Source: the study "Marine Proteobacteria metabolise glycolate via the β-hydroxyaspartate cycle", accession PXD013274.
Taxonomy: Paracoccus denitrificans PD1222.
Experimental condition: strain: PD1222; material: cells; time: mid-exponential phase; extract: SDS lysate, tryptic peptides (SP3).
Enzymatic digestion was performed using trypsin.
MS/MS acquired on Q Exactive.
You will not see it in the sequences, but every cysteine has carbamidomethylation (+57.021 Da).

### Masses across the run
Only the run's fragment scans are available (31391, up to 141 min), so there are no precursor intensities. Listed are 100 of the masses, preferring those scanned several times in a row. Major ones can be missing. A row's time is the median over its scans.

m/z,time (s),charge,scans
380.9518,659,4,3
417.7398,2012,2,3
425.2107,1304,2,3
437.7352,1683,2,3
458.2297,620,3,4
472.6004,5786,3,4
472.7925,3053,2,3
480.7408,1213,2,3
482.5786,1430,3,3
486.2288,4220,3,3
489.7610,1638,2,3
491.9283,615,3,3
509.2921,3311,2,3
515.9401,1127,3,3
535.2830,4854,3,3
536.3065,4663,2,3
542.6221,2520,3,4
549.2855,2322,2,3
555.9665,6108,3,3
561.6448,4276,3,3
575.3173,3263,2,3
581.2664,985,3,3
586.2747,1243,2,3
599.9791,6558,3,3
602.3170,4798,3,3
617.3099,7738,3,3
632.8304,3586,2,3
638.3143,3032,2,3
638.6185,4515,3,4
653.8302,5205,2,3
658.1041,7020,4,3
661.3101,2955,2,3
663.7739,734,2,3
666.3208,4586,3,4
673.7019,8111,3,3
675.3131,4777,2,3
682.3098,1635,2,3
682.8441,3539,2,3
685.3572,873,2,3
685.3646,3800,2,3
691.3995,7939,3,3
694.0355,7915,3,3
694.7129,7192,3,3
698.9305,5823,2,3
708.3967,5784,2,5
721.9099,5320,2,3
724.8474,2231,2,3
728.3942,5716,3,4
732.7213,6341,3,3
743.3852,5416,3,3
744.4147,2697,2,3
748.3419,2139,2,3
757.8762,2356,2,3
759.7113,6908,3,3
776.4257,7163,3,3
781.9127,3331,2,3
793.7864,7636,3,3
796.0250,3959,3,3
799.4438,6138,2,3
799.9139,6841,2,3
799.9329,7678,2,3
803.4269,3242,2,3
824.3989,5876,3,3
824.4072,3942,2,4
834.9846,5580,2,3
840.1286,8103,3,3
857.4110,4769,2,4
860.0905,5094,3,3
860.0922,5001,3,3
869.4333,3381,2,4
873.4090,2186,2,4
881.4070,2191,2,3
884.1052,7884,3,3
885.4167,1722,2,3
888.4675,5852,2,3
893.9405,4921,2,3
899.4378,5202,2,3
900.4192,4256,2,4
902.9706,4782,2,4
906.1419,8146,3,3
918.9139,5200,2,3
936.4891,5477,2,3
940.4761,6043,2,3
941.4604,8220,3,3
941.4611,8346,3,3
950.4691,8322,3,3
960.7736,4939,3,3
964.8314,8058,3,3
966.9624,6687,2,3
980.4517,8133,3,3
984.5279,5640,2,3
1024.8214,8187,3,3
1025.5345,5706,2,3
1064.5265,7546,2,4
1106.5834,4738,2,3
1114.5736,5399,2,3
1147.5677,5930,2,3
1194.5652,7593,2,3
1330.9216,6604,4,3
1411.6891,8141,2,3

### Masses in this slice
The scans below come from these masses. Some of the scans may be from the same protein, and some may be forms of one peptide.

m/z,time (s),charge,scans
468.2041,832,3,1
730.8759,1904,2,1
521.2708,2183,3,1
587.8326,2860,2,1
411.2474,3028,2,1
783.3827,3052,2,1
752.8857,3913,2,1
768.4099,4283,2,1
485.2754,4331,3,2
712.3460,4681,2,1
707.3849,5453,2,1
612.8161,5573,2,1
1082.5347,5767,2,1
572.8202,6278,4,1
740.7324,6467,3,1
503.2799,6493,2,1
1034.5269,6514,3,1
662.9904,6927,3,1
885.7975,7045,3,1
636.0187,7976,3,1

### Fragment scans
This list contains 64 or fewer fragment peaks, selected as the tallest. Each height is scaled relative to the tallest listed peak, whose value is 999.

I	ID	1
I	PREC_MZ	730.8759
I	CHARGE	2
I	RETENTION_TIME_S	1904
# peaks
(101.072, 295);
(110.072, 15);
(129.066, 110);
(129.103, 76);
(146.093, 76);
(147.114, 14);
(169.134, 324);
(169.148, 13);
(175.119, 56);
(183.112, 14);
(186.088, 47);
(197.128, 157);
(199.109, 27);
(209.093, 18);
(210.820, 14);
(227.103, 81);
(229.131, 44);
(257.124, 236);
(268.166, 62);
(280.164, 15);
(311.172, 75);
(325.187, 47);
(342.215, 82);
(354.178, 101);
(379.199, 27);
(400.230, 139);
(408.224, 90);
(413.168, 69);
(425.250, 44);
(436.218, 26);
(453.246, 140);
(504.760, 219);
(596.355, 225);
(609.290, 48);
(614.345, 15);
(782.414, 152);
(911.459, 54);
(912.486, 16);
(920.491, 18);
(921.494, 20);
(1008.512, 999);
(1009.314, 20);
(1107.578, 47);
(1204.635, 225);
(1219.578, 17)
Top candidate: AGQPVPEGEPVPGAR (confident, 99%)
Labelled peaks: a2 = 101.072, b2 = 129.066, int PV-CO = 169.134, y1 = 175.119, int GQ = 186.088, int PV = 197.128, int PE-CO = 199.109, int PE-H2O = 209.093, int PE = 227.103, a3 = 229.131, b3 = 257.124, int QPV = 325.187, b4 = 354.178, y4 = 400.230, int PEGE = 413.168, a5 = 425.250, b5-NH3 = 436.218, b5 = 453.246, y10++ = 504.760, y6 = 596.355, int PVPEGE = 609.290, y8 = 782.414, y9 = 911.459, y10 = 1008.512, y11 = 1107.578, y12 = 1204.635

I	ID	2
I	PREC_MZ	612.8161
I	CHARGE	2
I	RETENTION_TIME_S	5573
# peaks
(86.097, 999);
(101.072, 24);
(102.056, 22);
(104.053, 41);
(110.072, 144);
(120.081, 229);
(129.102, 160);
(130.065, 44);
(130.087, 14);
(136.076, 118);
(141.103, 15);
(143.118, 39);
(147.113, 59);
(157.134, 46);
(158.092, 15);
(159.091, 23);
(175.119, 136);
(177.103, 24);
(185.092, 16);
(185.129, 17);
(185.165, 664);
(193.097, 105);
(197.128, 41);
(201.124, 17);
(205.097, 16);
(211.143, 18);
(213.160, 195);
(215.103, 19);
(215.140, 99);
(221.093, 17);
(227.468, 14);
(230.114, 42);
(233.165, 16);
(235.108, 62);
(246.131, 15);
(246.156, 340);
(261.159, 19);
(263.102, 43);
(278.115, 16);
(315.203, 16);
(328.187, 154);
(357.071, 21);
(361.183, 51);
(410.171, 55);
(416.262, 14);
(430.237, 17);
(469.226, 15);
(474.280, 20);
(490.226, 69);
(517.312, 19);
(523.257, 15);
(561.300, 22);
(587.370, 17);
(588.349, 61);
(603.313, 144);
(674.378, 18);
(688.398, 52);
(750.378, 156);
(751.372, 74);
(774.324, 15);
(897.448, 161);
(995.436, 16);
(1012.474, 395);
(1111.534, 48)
Top candidate: LVDFFLEDAR (confident, 99%)
Labelled peaks: imm(L/I) = 86.097, imm(E) = 102.056, imm(F) = 120.081, y1-NH3 = 158.092, y1 = 175.119, a2 = 185.165, b2 = 213.160, int VD = 215.103, int FL-CO = 233.165, int DF-CO = 235.108, y2 = 246.156, int FL = 261.159, int DF = 263.102, b3 = 328.187, y3 = 361.183, int DFF = 410.171, y4 = 490.226, int DFFL = 523.257, y5 = 603.313, y6 = 750.378, y7 = 897.448, y8 = 1012.474, y9 = 1111.534

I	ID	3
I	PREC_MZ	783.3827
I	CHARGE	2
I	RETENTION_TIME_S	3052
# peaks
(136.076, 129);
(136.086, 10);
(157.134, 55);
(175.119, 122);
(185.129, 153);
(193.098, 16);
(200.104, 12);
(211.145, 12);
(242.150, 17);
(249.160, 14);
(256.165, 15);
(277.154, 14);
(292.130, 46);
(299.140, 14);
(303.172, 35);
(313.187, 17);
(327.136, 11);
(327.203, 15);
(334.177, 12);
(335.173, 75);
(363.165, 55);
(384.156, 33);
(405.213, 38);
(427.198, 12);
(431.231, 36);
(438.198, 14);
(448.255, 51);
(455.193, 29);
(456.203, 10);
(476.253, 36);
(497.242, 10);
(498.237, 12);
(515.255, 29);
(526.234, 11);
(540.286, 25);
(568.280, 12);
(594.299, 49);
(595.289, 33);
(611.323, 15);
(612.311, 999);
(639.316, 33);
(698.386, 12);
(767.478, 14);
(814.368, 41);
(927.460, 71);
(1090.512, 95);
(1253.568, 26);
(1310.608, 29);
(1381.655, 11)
Top candidate: IAAGYYLSDPPQDR (confident, 99%)
Labelled peaks: imm(Y) = 136.076, a2 = 157.134, y1 = 175.119, b2 = 185.129, int AAG = 200.104, int YL-CO = 249.160, b3 = 256.165, int YL = 277.154, int AGY = 292.130, int YY-CO = 299.140, b4 = 313.187, int YY = 327.136, int AAGY = 363.165, int GYY = 384.156, int DPPQ = 438.198, a5 = 448.255, int AGYY = 455.193, b5 = 476.253, y4-H2O = 497.242, y4-NH3 = 498.237, y4 = 515.255, y5-H2O = 594.299, y5-NH3 = 595.289, a6 = 611.323, y5 = 612.311, b6 = 639.316, y7 = 814.368, y8 = 927.460, y9 = 1090.512, y10 = 1253.568, y11 = 1310.608, y12 = 1381.655

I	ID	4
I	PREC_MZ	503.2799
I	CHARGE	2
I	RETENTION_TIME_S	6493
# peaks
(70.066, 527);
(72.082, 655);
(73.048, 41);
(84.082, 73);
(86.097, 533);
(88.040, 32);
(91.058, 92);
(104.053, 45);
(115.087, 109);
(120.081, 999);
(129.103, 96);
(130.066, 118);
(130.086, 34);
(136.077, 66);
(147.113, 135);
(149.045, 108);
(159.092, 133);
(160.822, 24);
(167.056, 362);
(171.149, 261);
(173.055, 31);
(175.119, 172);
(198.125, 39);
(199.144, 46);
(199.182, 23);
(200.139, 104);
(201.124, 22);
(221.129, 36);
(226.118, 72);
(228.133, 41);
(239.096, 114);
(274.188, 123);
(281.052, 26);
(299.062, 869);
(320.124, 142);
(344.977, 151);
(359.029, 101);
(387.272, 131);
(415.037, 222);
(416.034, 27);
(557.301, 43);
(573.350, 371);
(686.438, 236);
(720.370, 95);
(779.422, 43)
Top candidate: DGFLWLVR (confident, 99%)
Labelled peaks: imm(V) = 72.082, imm(L/I) = 86.097, a1 = 88.040, imm(F) = 120.081, imm(W) = 159.092, b2 = 173.055, y1 = 175.119, y2 = 274.188, b3 = 320.124, y3 = 387.272, y4 = 573.350, y5 = 686.438

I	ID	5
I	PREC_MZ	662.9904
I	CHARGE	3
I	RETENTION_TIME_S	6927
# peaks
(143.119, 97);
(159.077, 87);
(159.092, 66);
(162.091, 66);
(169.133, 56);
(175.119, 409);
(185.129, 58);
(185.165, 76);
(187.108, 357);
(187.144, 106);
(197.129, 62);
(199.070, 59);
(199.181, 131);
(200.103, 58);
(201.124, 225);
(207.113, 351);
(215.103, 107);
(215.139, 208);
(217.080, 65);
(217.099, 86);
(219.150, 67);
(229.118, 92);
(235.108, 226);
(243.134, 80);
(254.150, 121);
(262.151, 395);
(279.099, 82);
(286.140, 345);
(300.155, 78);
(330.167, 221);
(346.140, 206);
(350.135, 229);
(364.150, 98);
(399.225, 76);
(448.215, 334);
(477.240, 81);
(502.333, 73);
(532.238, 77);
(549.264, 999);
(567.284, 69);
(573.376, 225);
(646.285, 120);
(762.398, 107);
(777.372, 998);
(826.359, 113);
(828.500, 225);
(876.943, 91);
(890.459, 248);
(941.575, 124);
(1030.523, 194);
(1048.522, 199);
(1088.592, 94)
Top candidate: FSELAYDLGTLIDTGESR (confident, 99%)
Labelled peaks: int GT = 159.077, y1 = 175.119, int LA = 185.129, int TL-CO = 187.144, int TL-H2O = 197.129, int SE-H2O = 199.070, int DL-CO = 201.124, a2 = 207.113, int TL = 215.139, int SE = 217.080, b2-H2O = 217.099, int DL = 229.118, b2 = 235.108, int EL = 243.134, y2 = 262.151, int YD = 279.099, int DLG = 286.140, int SEL = 330.167, b3-H2O = 346.140, int AYD = 350.135, b3 = 364.150, y4 = 448.215, b4 = 477.240, y5-NH3 = 532.238, y5 = 549.264, y6-H2O = 646.285, y7 = 777.372, b7 = 826.359, y16++ = 876.943, y8 = 890.459, y10-H2O = 1030.523, y10 = 1048.522

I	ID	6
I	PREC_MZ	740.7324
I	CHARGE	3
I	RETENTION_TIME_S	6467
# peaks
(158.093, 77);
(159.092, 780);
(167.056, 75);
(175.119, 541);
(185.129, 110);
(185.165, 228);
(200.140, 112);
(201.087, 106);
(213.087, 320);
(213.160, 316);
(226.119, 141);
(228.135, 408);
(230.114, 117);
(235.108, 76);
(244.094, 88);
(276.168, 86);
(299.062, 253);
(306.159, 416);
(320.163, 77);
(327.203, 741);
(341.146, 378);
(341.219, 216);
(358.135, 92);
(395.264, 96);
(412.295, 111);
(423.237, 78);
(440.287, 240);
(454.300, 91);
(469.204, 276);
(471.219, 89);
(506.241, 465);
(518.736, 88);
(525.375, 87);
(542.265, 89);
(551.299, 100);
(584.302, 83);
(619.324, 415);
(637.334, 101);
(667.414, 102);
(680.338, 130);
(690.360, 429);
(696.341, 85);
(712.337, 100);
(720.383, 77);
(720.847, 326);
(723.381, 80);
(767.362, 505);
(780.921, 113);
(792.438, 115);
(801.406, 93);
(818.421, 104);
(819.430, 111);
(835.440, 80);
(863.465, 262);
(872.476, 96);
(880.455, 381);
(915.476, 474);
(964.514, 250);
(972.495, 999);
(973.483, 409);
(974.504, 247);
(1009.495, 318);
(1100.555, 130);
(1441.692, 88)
Top candidate: LVNLLGGLPDQQGPQALAEMR (confident, 99%)
Labelled peaks: y1-NH3 = 158.093, y1 = 175.119, int AL = 185.129, a2 = 185.165, int NL-CO = 200.140, int AE = 201.087, int PD = 213.087, b2 = 213.160, int PQ = 226.119, int NL = 228.135, int DQ = 244.094, y2 = 306.159, b3 = 327.203, int PDQ = 341.146, int NLL = 341.219, a4 = 412.295, b4 = 440.287, int PDQQ = 469.204, y4 = 506.241, y10-NH3++ = 542.265, y5 = 619.324, b7 = 667.414, y6 = 690.360, y13-NH3++ = 712.337, y13++ = 720.847, y7 = 818.421, y8 = 915.476, y9 = 972.495, y10 = 1100.555

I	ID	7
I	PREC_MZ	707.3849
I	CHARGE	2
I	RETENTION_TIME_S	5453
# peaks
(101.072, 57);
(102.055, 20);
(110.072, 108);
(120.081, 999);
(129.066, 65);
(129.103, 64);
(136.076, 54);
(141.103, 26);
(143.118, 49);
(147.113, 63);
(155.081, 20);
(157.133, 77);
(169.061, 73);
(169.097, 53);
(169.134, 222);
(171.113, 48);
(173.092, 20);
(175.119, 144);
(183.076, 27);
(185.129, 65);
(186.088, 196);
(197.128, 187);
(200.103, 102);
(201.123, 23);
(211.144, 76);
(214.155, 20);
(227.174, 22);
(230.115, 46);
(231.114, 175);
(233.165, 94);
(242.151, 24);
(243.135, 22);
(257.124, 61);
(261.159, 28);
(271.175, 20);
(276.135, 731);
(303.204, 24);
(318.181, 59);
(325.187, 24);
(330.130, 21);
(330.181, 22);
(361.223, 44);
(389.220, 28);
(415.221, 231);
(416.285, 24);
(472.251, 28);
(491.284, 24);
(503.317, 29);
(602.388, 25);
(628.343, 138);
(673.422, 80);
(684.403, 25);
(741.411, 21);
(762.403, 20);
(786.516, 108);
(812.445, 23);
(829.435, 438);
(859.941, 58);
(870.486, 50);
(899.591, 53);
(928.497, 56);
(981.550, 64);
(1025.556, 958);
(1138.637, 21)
Top candidate: GAFLPVPLNCAVR (confident, 99%)
Labelled peaks: a2 = 101.072, imm(F) = 120.081, b2 = 129.066, int AV-CO = 143.118, int PV-CO = 169.134, int AV = 171.113, y1 = 175.119, int PV = 197.128, int LP = 211.144, int FL-CO = 233.165, int FL = 261.159, b3 = 276.135, int PLN = 325.187, a4 = 361.223, b4 = 389.220, y7++ = 415.221, y7 = 829.435, y8 = 928.497, y9 = 1025.556, y10 = 1138.637

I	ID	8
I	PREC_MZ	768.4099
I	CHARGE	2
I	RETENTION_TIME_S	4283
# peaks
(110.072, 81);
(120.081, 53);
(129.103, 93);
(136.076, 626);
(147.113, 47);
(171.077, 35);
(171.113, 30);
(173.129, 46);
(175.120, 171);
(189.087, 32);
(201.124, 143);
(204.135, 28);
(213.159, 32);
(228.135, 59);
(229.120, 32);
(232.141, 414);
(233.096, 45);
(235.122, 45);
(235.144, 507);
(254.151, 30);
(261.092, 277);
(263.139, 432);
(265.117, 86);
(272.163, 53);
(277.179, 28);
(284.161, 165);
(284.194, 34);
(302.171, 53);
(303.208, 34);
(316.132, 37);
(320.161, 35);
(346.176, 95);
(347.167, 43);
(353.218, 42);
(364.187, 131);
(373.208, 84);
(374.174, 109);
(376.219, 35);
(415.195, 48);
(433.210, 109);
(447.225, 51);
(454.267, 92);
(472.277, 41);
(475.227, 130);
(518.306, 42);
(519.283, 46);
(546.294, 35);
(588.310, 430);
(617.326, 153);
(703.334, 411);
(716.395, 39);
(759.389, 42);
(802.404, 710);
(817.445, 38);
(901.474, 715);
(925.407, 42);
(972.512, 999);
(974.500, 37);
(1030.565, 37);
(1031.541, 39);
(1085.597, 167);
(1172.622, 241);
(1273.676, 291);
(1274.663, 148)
Top candidate: VYTSLAVVDIQDGR (confident, 99%)
Labelled peaks: imm(Y) = 136.076, int TS-H2O = 171.077, int AV = 171.113, int SL-CO = 173.129, y1 = 175.120, int TS = 189.087, int SL = 201.124, int DI = 229.120, y2 = 232.141, a2 = 235.144, int SLA-H2O = 254.151, b2 = 263.139, int YT = 265.117, int SLA = 272.163, int TSL-H2O = 284.161, int TSL = 302.171, b3-H2O = 346.176, y3 = 347.167, b3 = 364.187, int TSLA = 373.208, b4-H2O = 433.210, y4 = 475.227, b5-H2O = 546.294, y5 = 588.310, b6-H2O = 617.326, y6 = 703.334, b7-H2O = 716.395, y7 = 802.404, y8 = 901.474, y9 = 972.512, y10 = 1085.597, y11 = 1172.622, y12 = 1273.676

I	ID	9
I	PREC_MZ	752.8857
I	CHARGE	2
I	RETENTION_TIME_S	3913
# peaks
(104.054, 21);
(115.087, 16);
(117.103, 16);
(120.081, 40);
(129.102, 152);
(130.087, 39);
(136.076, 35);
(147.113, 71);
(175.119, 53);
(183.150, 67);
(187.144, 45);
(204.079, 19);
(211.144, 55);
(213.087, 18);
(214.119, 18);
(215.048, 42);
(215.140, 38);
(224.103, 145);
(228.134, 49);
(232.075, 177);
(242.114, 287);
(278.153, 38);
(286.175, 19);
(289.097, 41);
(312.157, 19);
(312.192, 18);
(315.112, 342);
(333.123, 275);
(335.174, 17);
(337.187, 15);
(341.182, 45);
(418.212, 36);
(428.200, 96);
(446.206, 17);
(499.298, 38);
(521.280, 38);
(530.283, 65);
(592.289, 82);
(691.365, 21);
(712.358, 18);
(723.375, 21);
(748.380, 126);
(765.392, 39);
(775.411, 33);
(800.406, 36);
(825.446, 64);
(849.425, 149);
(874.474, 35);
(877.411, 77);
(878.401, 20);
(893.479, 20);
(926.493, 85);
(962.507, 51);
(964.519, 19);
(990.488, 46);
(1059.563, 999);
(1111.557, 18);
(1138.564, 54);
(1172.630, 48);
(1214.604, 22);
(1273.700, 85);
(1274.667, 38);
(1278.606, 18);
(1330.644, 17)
Top candidate: ACTLPLTGVGCVTR (confident, 99%)
Labelled peaks: y1 = 175.119, int LP-CO = 183.150, int TL-CO = 187.144, a2 = 204.079, int LP = 211.144, int GVG = 214.119, int TL = 215.140, b2 = 232.075, int TLP = 312.192, b3-H2O = 315.112, b3 = 333.123, a4 = 418.212, b4-H2O = 428.200, b4 = 446.206, y10-H2O++ = 521.280, y10++ = 530.283, y5 = 592.289, y6 = 691.365, y7 = 748.380, y8 = 849.425, y9 = 962.507, y10 = 1059.563, y11 = 1172.630, y12 = 1273.700, b13 = 1330.644
Probable co-eluting peptide: SEERPLLTPDKIDENIAGMK (3+, m/z 752.72): y1 = 147.113, y2 = 278.153, y3 = 335.174, b6 = 712.358, b7 = 825.446, y8 = 877.411, b8 = 926.493, y9 = 990.488

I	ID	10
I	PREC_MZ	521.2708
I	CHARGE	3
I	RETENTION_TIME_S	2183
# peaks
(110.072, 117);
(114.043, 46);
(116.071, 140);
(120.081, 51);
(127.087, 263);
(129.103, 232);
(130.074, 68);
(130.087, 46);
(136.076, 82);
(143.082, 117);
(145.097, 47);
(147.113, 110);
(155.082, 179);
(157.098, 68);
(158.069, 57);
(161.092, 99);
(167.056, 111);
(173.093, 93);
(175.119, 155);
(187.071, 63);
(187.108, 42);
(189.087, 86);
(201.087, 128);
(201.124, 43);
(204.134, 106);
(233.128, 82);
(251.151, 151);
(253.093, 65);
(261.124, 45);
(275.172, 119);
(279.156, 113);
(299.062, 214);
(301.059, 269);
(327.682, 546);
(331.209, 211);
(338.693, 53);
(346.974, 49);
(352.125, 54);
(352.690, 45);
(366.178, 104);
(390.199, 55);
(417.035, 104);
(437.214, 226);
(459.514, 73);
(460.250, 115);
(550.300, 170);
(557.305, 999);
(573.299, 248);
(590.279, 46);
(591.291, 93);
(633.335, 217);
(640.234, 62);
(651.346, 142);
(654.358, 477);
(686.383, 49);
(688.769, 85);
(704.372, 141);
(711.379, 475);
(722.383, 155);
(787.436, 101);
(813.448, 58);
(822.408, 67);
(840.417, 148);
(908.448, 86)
Top candidate: LHDALTAEGPPEGVR (confident, 99%)
Labelled peaks: imm(H) = 110.072, int GP-CO = 127.087, int GV-CO = 129.103, int TA-CO = 145.097, int GP = 155.082, int GV = 157.098, int TA = 173.093, y1 = 175.119, int DA = 187.071, int AE = 201.087, b2 = 251.151, int HD = 253.093, y5++ = 279.156, y6++ = 327.682, y3 = 331.209, b7-H2O++ = 352.690, b3 = 366.178, b4 = 437.214, y4 = 460.250, b5 = 550.300, y5 = 557.305, b6-H2O = 633.335, b6 = 651.346, y6 = 654.358, b7-H2O = 704.372, y7 = 711.379, b7 = 722.383, y8-H2O = 822.408, y8 = 840.417, b9 = 908.448

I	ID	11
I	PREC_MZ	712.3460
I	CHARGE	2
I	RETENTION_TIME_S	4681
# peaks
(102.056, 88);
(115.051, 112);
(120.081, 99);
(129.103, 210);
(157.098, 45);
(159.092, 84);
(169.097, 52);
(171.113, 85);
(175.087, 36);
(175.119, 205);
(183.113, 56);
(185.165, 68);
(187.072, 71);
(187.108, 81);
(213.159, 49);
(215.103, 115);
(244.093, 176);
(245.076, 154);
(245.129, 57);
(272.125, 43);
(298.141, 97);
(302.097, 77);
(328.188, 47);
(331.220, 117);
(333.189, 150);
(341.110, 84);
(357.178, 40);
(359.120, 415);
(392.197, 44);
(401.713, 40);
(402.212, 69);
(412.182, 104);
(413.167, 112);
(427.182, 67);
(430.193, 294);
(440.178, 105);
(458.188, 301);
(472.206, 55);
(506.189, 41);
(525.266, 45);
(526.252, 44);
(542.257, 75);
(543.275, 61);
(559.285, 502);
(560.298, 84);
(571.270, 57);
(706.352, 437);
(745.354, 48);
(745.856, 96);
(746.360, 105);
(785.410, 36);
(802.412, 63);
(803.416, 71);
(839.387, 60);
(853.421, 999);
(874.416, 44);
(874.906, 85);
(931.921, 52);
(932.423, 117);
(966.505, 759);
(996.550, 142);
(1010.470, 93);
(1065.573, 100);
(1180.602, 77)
Top candidate: GGEDVIFFPEGTR (confident, 99%)
Labelled peaks: imm(E) = 102.056, b2 = 115.051, imm(F) = 120.081, y1 = 175.119, int VI-CO = 185.165, int GE = 187.072, int DV-CO = 187.108, int VI = 213.159, int DV = 215.103, b3 = 244.093, int ED = 245.076, int FP = 245.129, int GED = 302.097, int DVI = 328.188, y3 = 333.189, b4-H2O = 341.110, b4 = 359.120, int FFP = 392.197, a5 = 430.193, b5-H2O = 440.178, b5 = 458.188, y5-NH3 = 542.257, a6 = 543.275, y5 = 559.285, b6 = 571.270, y6 = 706.352, y7 = 853.421, y8 = 966.505, y9 = 1065.573, y10 = 1180.602

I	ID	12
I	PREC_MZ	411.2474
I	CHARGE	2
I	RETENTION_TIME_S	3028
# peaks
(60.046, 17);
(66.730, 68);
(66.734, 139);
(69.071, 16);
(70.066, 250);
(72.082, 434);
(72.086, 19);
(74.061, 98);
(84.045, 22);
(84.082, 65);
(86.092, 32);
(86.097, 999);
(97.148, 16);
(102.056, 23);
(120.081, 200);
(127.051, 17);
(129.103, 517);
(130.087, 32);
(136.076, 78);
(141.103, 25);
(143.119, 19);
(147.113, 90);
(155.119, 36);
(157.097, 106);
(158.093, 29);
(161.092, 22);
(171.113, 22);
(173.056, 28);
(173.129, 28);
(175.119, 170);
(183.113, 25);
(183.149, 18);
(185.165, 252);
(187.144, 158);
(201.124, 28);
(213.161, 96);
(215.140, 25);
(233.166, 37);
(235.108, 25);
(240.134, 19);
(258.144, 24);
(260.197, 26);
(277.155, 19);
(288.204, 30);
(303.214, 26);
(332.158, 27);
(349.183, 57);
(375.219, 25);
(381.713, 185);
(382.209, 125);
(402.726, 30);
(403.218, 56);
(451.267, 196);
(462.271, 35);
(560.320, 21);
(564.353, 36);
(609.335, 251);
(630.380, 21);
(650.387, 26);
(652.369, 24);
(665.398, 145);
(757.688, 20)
Top candidate: GVTLYIR (probable, 95%)
Labelled peaks: imm(V) = 72.082, imm(T) = 74.061, imm(L/I) = 86.097, a2 = 129.103, imm(Y) = 136.076, b2 = 157.097, y1-NH3 = 158.093, int VT-CO = 173.129, y1 = 175.119, int VT-H2O = 183.113, int TL-CO = 187.144, int VT = 201.124, int TL = 215.140, b3-H2O = 240.134, b3 = 258.144, int LY = 277.155, y2 = 288.204, y3 = 451.267, y4 = 564.353, y5 = 665.398

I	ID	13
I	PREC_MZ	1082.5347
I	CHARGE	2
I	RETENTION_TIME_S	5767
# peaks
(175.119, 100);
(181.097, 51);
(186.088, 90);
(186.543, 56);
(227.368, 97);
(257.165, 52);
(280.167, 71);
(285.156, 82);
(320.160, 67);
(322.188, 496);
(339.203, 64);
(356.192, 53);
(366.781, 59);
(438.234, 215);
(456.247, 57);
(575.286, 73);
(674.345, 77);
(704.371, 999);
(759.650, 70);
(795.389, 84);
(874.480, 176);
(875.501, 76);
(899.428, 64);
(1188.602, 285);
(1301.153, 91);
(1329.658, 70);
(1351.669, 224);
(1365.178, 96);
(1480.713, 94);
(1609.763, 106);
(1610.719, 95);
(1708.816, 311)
Top candidate: GTPTVVEEYGEQGIPGLDFR (probable, 90%)
Labelled peaks: y1 = 175.119, int QG = 186.088, y2 = 322.188, b5-H2O = 438.234, b5 = 456.247, y6 = 704.371, b8-H2O = 795.389, y8 = 874.480, y11 = 1188.602, y12 = 1351.669, y13 = 1480.713, y14 = 1609.763, y15 = 1708.816

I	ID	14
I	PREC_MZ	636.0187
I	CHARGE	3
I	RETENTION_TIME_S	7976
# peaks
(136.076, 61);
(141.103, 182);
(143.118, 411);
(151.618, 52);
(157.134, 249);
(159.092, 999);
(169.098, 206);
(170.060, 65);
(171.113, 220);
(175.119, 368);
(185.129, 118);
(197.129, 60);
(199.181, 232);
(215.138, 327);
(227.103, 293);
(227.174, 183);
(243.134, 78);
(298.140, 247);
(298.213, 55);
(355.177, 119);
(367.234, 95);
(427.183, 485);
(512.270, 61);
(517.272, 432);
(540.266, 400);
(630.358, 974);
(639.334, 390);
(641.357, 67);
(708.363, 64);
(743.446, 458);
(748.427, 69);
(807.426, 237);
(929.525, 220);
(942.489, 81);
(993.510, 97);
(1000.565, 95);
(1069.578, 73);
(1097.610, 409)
Top candidate: AVPEAEIVPAWILNLDR (confident, 99%)
Labelled peaks: int PA-CO = 141.103, a2 = 143.118, imm(W) = 159.092, int PA = 169.098, b2 = 171.113, y1 = 175.119, int VP = 197.129, int IL-CO = 199.181, int EI-CO = 215.138, int PE = 227.103, int IL = 227.174, int EI = 243.134, int PEA = 298.140, int PAW = 355.177, int PEAE = 427.183, y4 = 517.272, int PEAEI = 540.266, y5 = 630.358, int PEAEIV = 639.334, y6 = 743.446, y7 = 929.525, y8 = 1000.565, y9 = 1097.610

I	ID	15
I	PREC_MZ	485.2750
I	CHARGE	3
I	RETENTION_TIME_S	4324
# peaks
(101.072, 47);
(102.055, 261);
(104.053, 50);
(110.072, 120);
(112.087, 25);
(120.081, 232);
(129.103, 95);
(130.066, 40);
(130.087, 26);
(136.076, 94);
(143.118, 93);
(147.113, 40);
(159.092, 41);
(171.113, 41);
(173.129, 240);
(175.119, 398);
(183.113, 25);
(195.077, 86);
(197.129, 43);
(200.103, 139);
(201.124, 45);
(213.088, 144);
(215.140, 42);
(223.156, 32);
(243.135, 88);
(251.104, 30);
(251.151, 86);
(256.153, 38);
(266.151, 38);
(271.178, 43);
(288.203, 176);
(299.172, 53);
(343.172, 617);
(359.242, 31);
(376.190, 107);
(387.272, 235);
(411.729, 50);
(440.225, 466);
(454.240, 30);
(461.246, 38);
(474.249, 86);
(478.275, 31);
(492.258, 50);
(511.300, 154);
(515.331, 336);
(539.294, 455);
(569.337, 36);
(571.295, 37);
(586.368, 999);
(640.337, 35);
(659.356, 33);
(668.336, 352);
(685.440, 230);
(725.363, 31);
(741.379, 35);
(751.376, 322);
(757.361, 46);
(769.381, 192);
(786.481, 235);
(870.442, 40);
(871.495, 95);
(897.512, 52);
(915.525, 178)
Top candidate: RADPVETVAQVLR (confident, 99%)
Labelled peaks: imm(Q) = 101.072, imm(E) = 102.055, imm(R-NH3) = 112.087, int VA-CO = 143.118, int VA = 171.113, int TV-CO = 173.129, y1 = 175.119, int TV-H2O = 183.113, int PV = 197.129, int AQ = 200.103, int TV = 201.124, int DP = 213.088, y2-NH3 = 271.178, y2 = 288.203, int VAQ = 299.172, b3 = 343.172, b7-H2O++ = 376.190, y3 = 387.272, b4 = 440.225, b9-H2O++ = 461.246, a5 = 511.300, y4 = 515.331, b5 = 539.294, y5-NH3 = 569.337, y5 = 586.368, a6 = 640.337, b6 = 668.336, y6 = 685.440, b7-H2O = 751.376, b7 = 769.381, y7 = 786.481, y8-H2O = 897.512, y8 = 915.525

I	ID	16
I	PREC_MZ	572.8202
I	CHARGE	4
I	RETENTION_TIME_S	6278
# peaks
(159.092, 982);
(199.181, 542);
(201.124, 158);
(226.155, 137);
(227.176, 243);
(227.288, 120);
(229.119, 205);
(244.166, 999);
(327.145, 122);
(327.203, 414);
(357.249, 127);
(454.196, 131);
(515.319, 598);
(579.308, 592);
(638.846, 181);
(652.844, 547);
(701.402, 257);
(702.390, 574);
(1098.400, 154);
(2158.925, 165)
Top candidate: ILVANHVSHADFVALWSALPK (probable, 90%)
Labelled peaks: imm(W) = 159.092, a2 = 199.181, y2-H2O = 226.155, b2 = 227.176, y2 = 244.166, y3 = 357.249, y5 = 515.319, b11++ = 579.308, b12++ = 652.844, y6 = 701.402

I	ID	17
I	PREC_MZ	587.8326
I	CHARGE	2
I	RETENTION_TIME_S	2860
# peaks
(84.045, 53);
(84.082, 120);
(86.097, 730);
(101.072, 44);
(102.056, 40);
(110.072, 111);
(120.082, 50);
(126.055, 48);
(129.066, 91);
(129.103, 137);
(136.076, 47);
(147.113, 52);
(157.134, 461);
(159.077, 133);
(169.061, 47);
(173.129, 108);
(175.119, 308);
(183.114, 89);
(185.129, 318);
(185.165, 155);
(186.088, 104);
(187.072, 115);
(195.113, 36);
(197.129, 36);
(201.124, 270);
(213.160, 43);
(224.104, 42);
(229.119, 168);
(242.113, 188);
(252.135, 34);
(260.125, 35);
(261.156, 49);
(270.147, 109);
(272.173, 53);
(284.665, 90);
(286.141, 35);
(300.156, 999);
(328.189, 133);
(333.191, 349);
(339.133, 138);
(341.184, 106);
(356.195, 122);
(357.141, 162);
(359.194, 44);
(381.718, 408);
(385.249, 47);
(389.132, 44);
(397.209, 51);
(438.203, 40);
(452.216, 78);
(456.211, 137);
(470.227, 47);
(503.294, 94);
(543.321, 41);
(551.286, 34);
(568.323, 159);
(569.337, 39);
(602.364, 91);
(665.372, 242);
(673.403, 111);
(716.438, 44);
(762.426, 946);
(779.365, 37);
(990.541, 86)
Top candidate: AIDLPPPGAAPR (confident, 99%)
Labelled peaks: imm(L/I) = 86.097, int GA-CO = 101.072, int GA = 129.066, a2 = 157.134, y1 = 175.119, b2 = 185.129, int PP = 195.113, int ID-CO = 201.124, int ID = 229.119, int PPG = 252.135, y2 = 272.173, y6++ = 284.665, b3 = 300.156, y7++ = 333.191, y8++ = 381.718, y6 = 568.323, y7 = 665.372, y8 = 762.426, y10 = 990.541

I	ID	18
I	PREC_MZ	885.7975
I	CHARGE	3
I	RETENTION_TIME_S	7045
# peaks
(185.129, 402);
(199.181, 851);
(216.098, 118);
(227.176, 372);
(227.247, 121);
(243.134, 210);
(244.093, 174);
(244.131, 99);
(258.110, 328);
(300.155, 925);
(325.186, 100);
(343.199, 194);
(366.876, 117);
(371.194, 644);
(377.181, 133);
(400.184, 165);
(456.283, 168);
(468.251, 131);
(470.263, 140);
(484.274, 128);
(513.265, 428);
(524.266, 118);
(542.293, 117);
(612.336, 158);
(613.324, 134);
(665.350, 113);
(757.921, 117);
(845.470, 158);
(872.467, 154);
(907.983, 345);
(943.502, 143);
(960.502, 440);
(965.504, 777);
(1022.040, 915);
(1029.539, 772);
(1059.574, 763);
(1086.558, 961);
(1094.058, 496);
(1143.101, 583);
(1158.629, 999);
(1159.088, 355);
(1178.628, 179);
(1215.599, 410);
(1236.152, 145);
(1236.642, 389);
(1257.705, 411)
Top candidate: LADALEIDATELASDREEALIGALR (probable, 90%)
Labelled peaks: b2 = 185.129, int ADA = 258.110, b3 = 300.155, a4 = 343.199, b4 = 371.194, a5 = 456.283, b5 = 484.274, b6 = 613.324, y12++ = 665.350, y16++ = 872.467, y17++ = 907.983, y18++ = 965.504, y19++ = 1022.040, y20++ = 1086.558, y21++ = 1143.101, y22++ = 1178.628, y23++ = 1236.152

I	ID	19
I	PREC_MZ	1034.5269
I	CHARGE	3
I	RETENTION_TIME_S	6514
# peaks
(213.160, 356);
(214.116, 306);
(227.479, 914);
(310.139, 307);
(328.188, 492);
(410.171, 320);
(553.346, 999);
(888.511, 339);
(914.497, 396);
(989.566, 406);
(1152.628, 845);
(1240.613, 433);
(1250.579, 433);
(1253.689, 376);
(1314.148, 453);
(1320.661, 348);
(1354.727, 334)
Top candidate: LVDFFLEDARNPDSQTTYTSTEALLVR (probable, 90%)
Labelled peaks: b2 = 213.160, b3 = 328.188, int DFF = 410.171, y8 = 888.511, y9 = 989.566, y10 = 1152.628, y22++ = 1240.613, y11 = 1253.689, y23++ = 1314.148, b11 = 1320.661, y12 = 1354.727

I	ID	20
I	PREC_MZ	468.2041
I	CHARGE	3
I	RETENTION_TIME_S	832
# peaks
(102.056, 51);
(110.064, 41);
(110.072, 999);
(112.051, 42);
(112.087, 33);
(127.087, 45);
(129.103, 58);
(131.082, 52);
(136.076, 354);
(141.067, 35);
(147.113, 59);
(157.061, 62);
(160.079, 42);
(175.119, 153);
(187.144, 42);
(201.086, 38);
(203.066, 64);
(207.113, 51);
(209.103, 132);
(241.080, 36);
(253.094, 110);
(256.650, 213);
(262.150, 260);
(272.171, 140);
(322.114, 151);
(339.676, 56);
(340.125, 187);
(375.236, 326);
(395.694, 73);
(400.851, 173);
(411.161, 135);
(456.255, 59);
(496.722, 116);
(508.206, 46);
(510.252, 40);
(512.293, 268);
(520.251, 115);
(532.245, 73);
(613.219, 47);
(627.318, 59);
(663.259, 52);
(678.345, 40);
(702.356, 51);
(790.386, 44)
Top candidate: SDHASDYDHLSR (confident, 99%)
Labelled peaks: imm(H) = 110.072, imm(R-NH3) = 112.087, imm(Y) = 136.076, y1 = 175.119, b2 = 203.066, int HA = 209.103, int DH = 253.094, y4++ = 256.650, y2 = 262.150, b3-H2O = 322.114, b3 = 340.125, y3 = 375.236, y6++ = 395.694, y10+++ = 400.851, b4 = 411.161, y8++ = 496.722, y4 = 512.293, y9++ = 532.245, b6 = 613.219, y5 = 627.318, y6 = 790.386

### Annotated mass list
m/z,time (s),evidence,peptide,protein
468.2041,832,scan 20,SDHASDYDHLSR,Putative helicase/exonuclease (A1B5T5)
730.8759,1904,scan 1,AGQPVPEGEPVPGAR,DUF1636 domain-containing protein (A1B523)
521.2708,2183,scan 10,LHDALTAEGPPEGVR,DUF1636 domain-containing protein (A1B523)
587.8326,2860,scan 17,AIDLPPPGAAPR,Phospholipid/glycerol acyltransferase (A1B676)
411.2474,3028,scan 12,GVTLYIR,Permease YjgP/YjgQ family protein (A1B0G9)
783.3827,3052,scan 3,IAAGYYLSDPPQDR,Putative helicase/exonuclease (A1B5T5)
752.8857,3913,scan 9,ACTLPLTGVGCVTR,3-oxoadipate CoA-transferase beta subunit (A1BC37)
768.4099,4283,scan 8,VYTSLAVVDIQDGR,3-oxoadipate CoA-transferase beta subunit (A1BC37)
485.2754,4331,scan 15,RADPVETVAQVLR,Phospholipid/glycerol acyltransferase (A1B676)
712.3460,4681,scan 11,GGEDVIFFPEGTR,Phospholipid/glycerol acyltransferase (A1B676)
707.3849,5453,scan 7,GAFLPVPLNCAVR,Phospholipid/glycerol acyltransferase (A1B676)
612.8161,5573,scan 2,LVDFFLEDAR,Permease YjgP/YjgQ family protein (A1B0G9)
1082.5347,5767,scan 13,GTPTVVEEYGEQGIPGLDFR,Putative helicase/exonuclease (A1B5T5)
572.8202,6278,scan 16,ILVANHVSHADFVALWSALPK,Phospholipid/glycerol acyltransferase (A1B676)
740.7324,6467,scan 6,LVNLLGGLPDQQGPQALAEMR,Putative helicase/exonuclease (A1B5T5)
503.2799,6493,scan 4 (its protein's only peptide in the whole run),DGFLWLVR,tilS (rests on one peptide)
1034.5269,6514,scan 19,LVDFFLEDARNPDSQTTYTSTEALLVR,Permease YjgP/YjgQ family protein (A1B0G9)
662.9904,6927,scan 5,FSELAYDLGTLIDTGESR,Permease YjgP/YjgQ family protein (A1B0G9)
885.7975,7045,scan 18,LADALEIDATELASDREEALIGALR,Helix-turn-helix domain protein (A1B2Y8)
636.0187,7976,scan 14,AVPEAEIVPAWILNLDR,Phospholipid/glycerol acyltransferase (A1B676)

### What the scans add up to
- Scans 1 and 10: 2 peptides of DUF1636 domain-containing protein (Pden_2530, A1B523). These scans cover residues 13-42 of its 117 residues.
- Scans 2, 5, 12 and 19: 4 peptides of Permease YjgP/YjgQ family protein (Pden_0902, A1B0G9). These scans cover residues 156-162, 170-196 and 227-244 of its 382 residues.
- Scans 3, 6, 13 and 20: 4 peptides of Putative helicase/exonuclease (Pden_2795, A1B5T5). These scans cover residues 154-167, 650-670, 818-837 and 950-961 of its 980 residues.
- Scans 7, 11, 14, 15, 16 and 17: 6 peptides of Phospholipid/glycerol acyltransferase (Pden_2936, A1B676). These scans cover residues 26-58, 100-125, 145-161 and 166-178 of its 210 residues.
- Scans 8 and 9: 2 peptides of 3-oxoadipate CoA-transferase beta subunit (Pden_5021, A1BC37). These scans cover residues 159-186 of its 223 residues.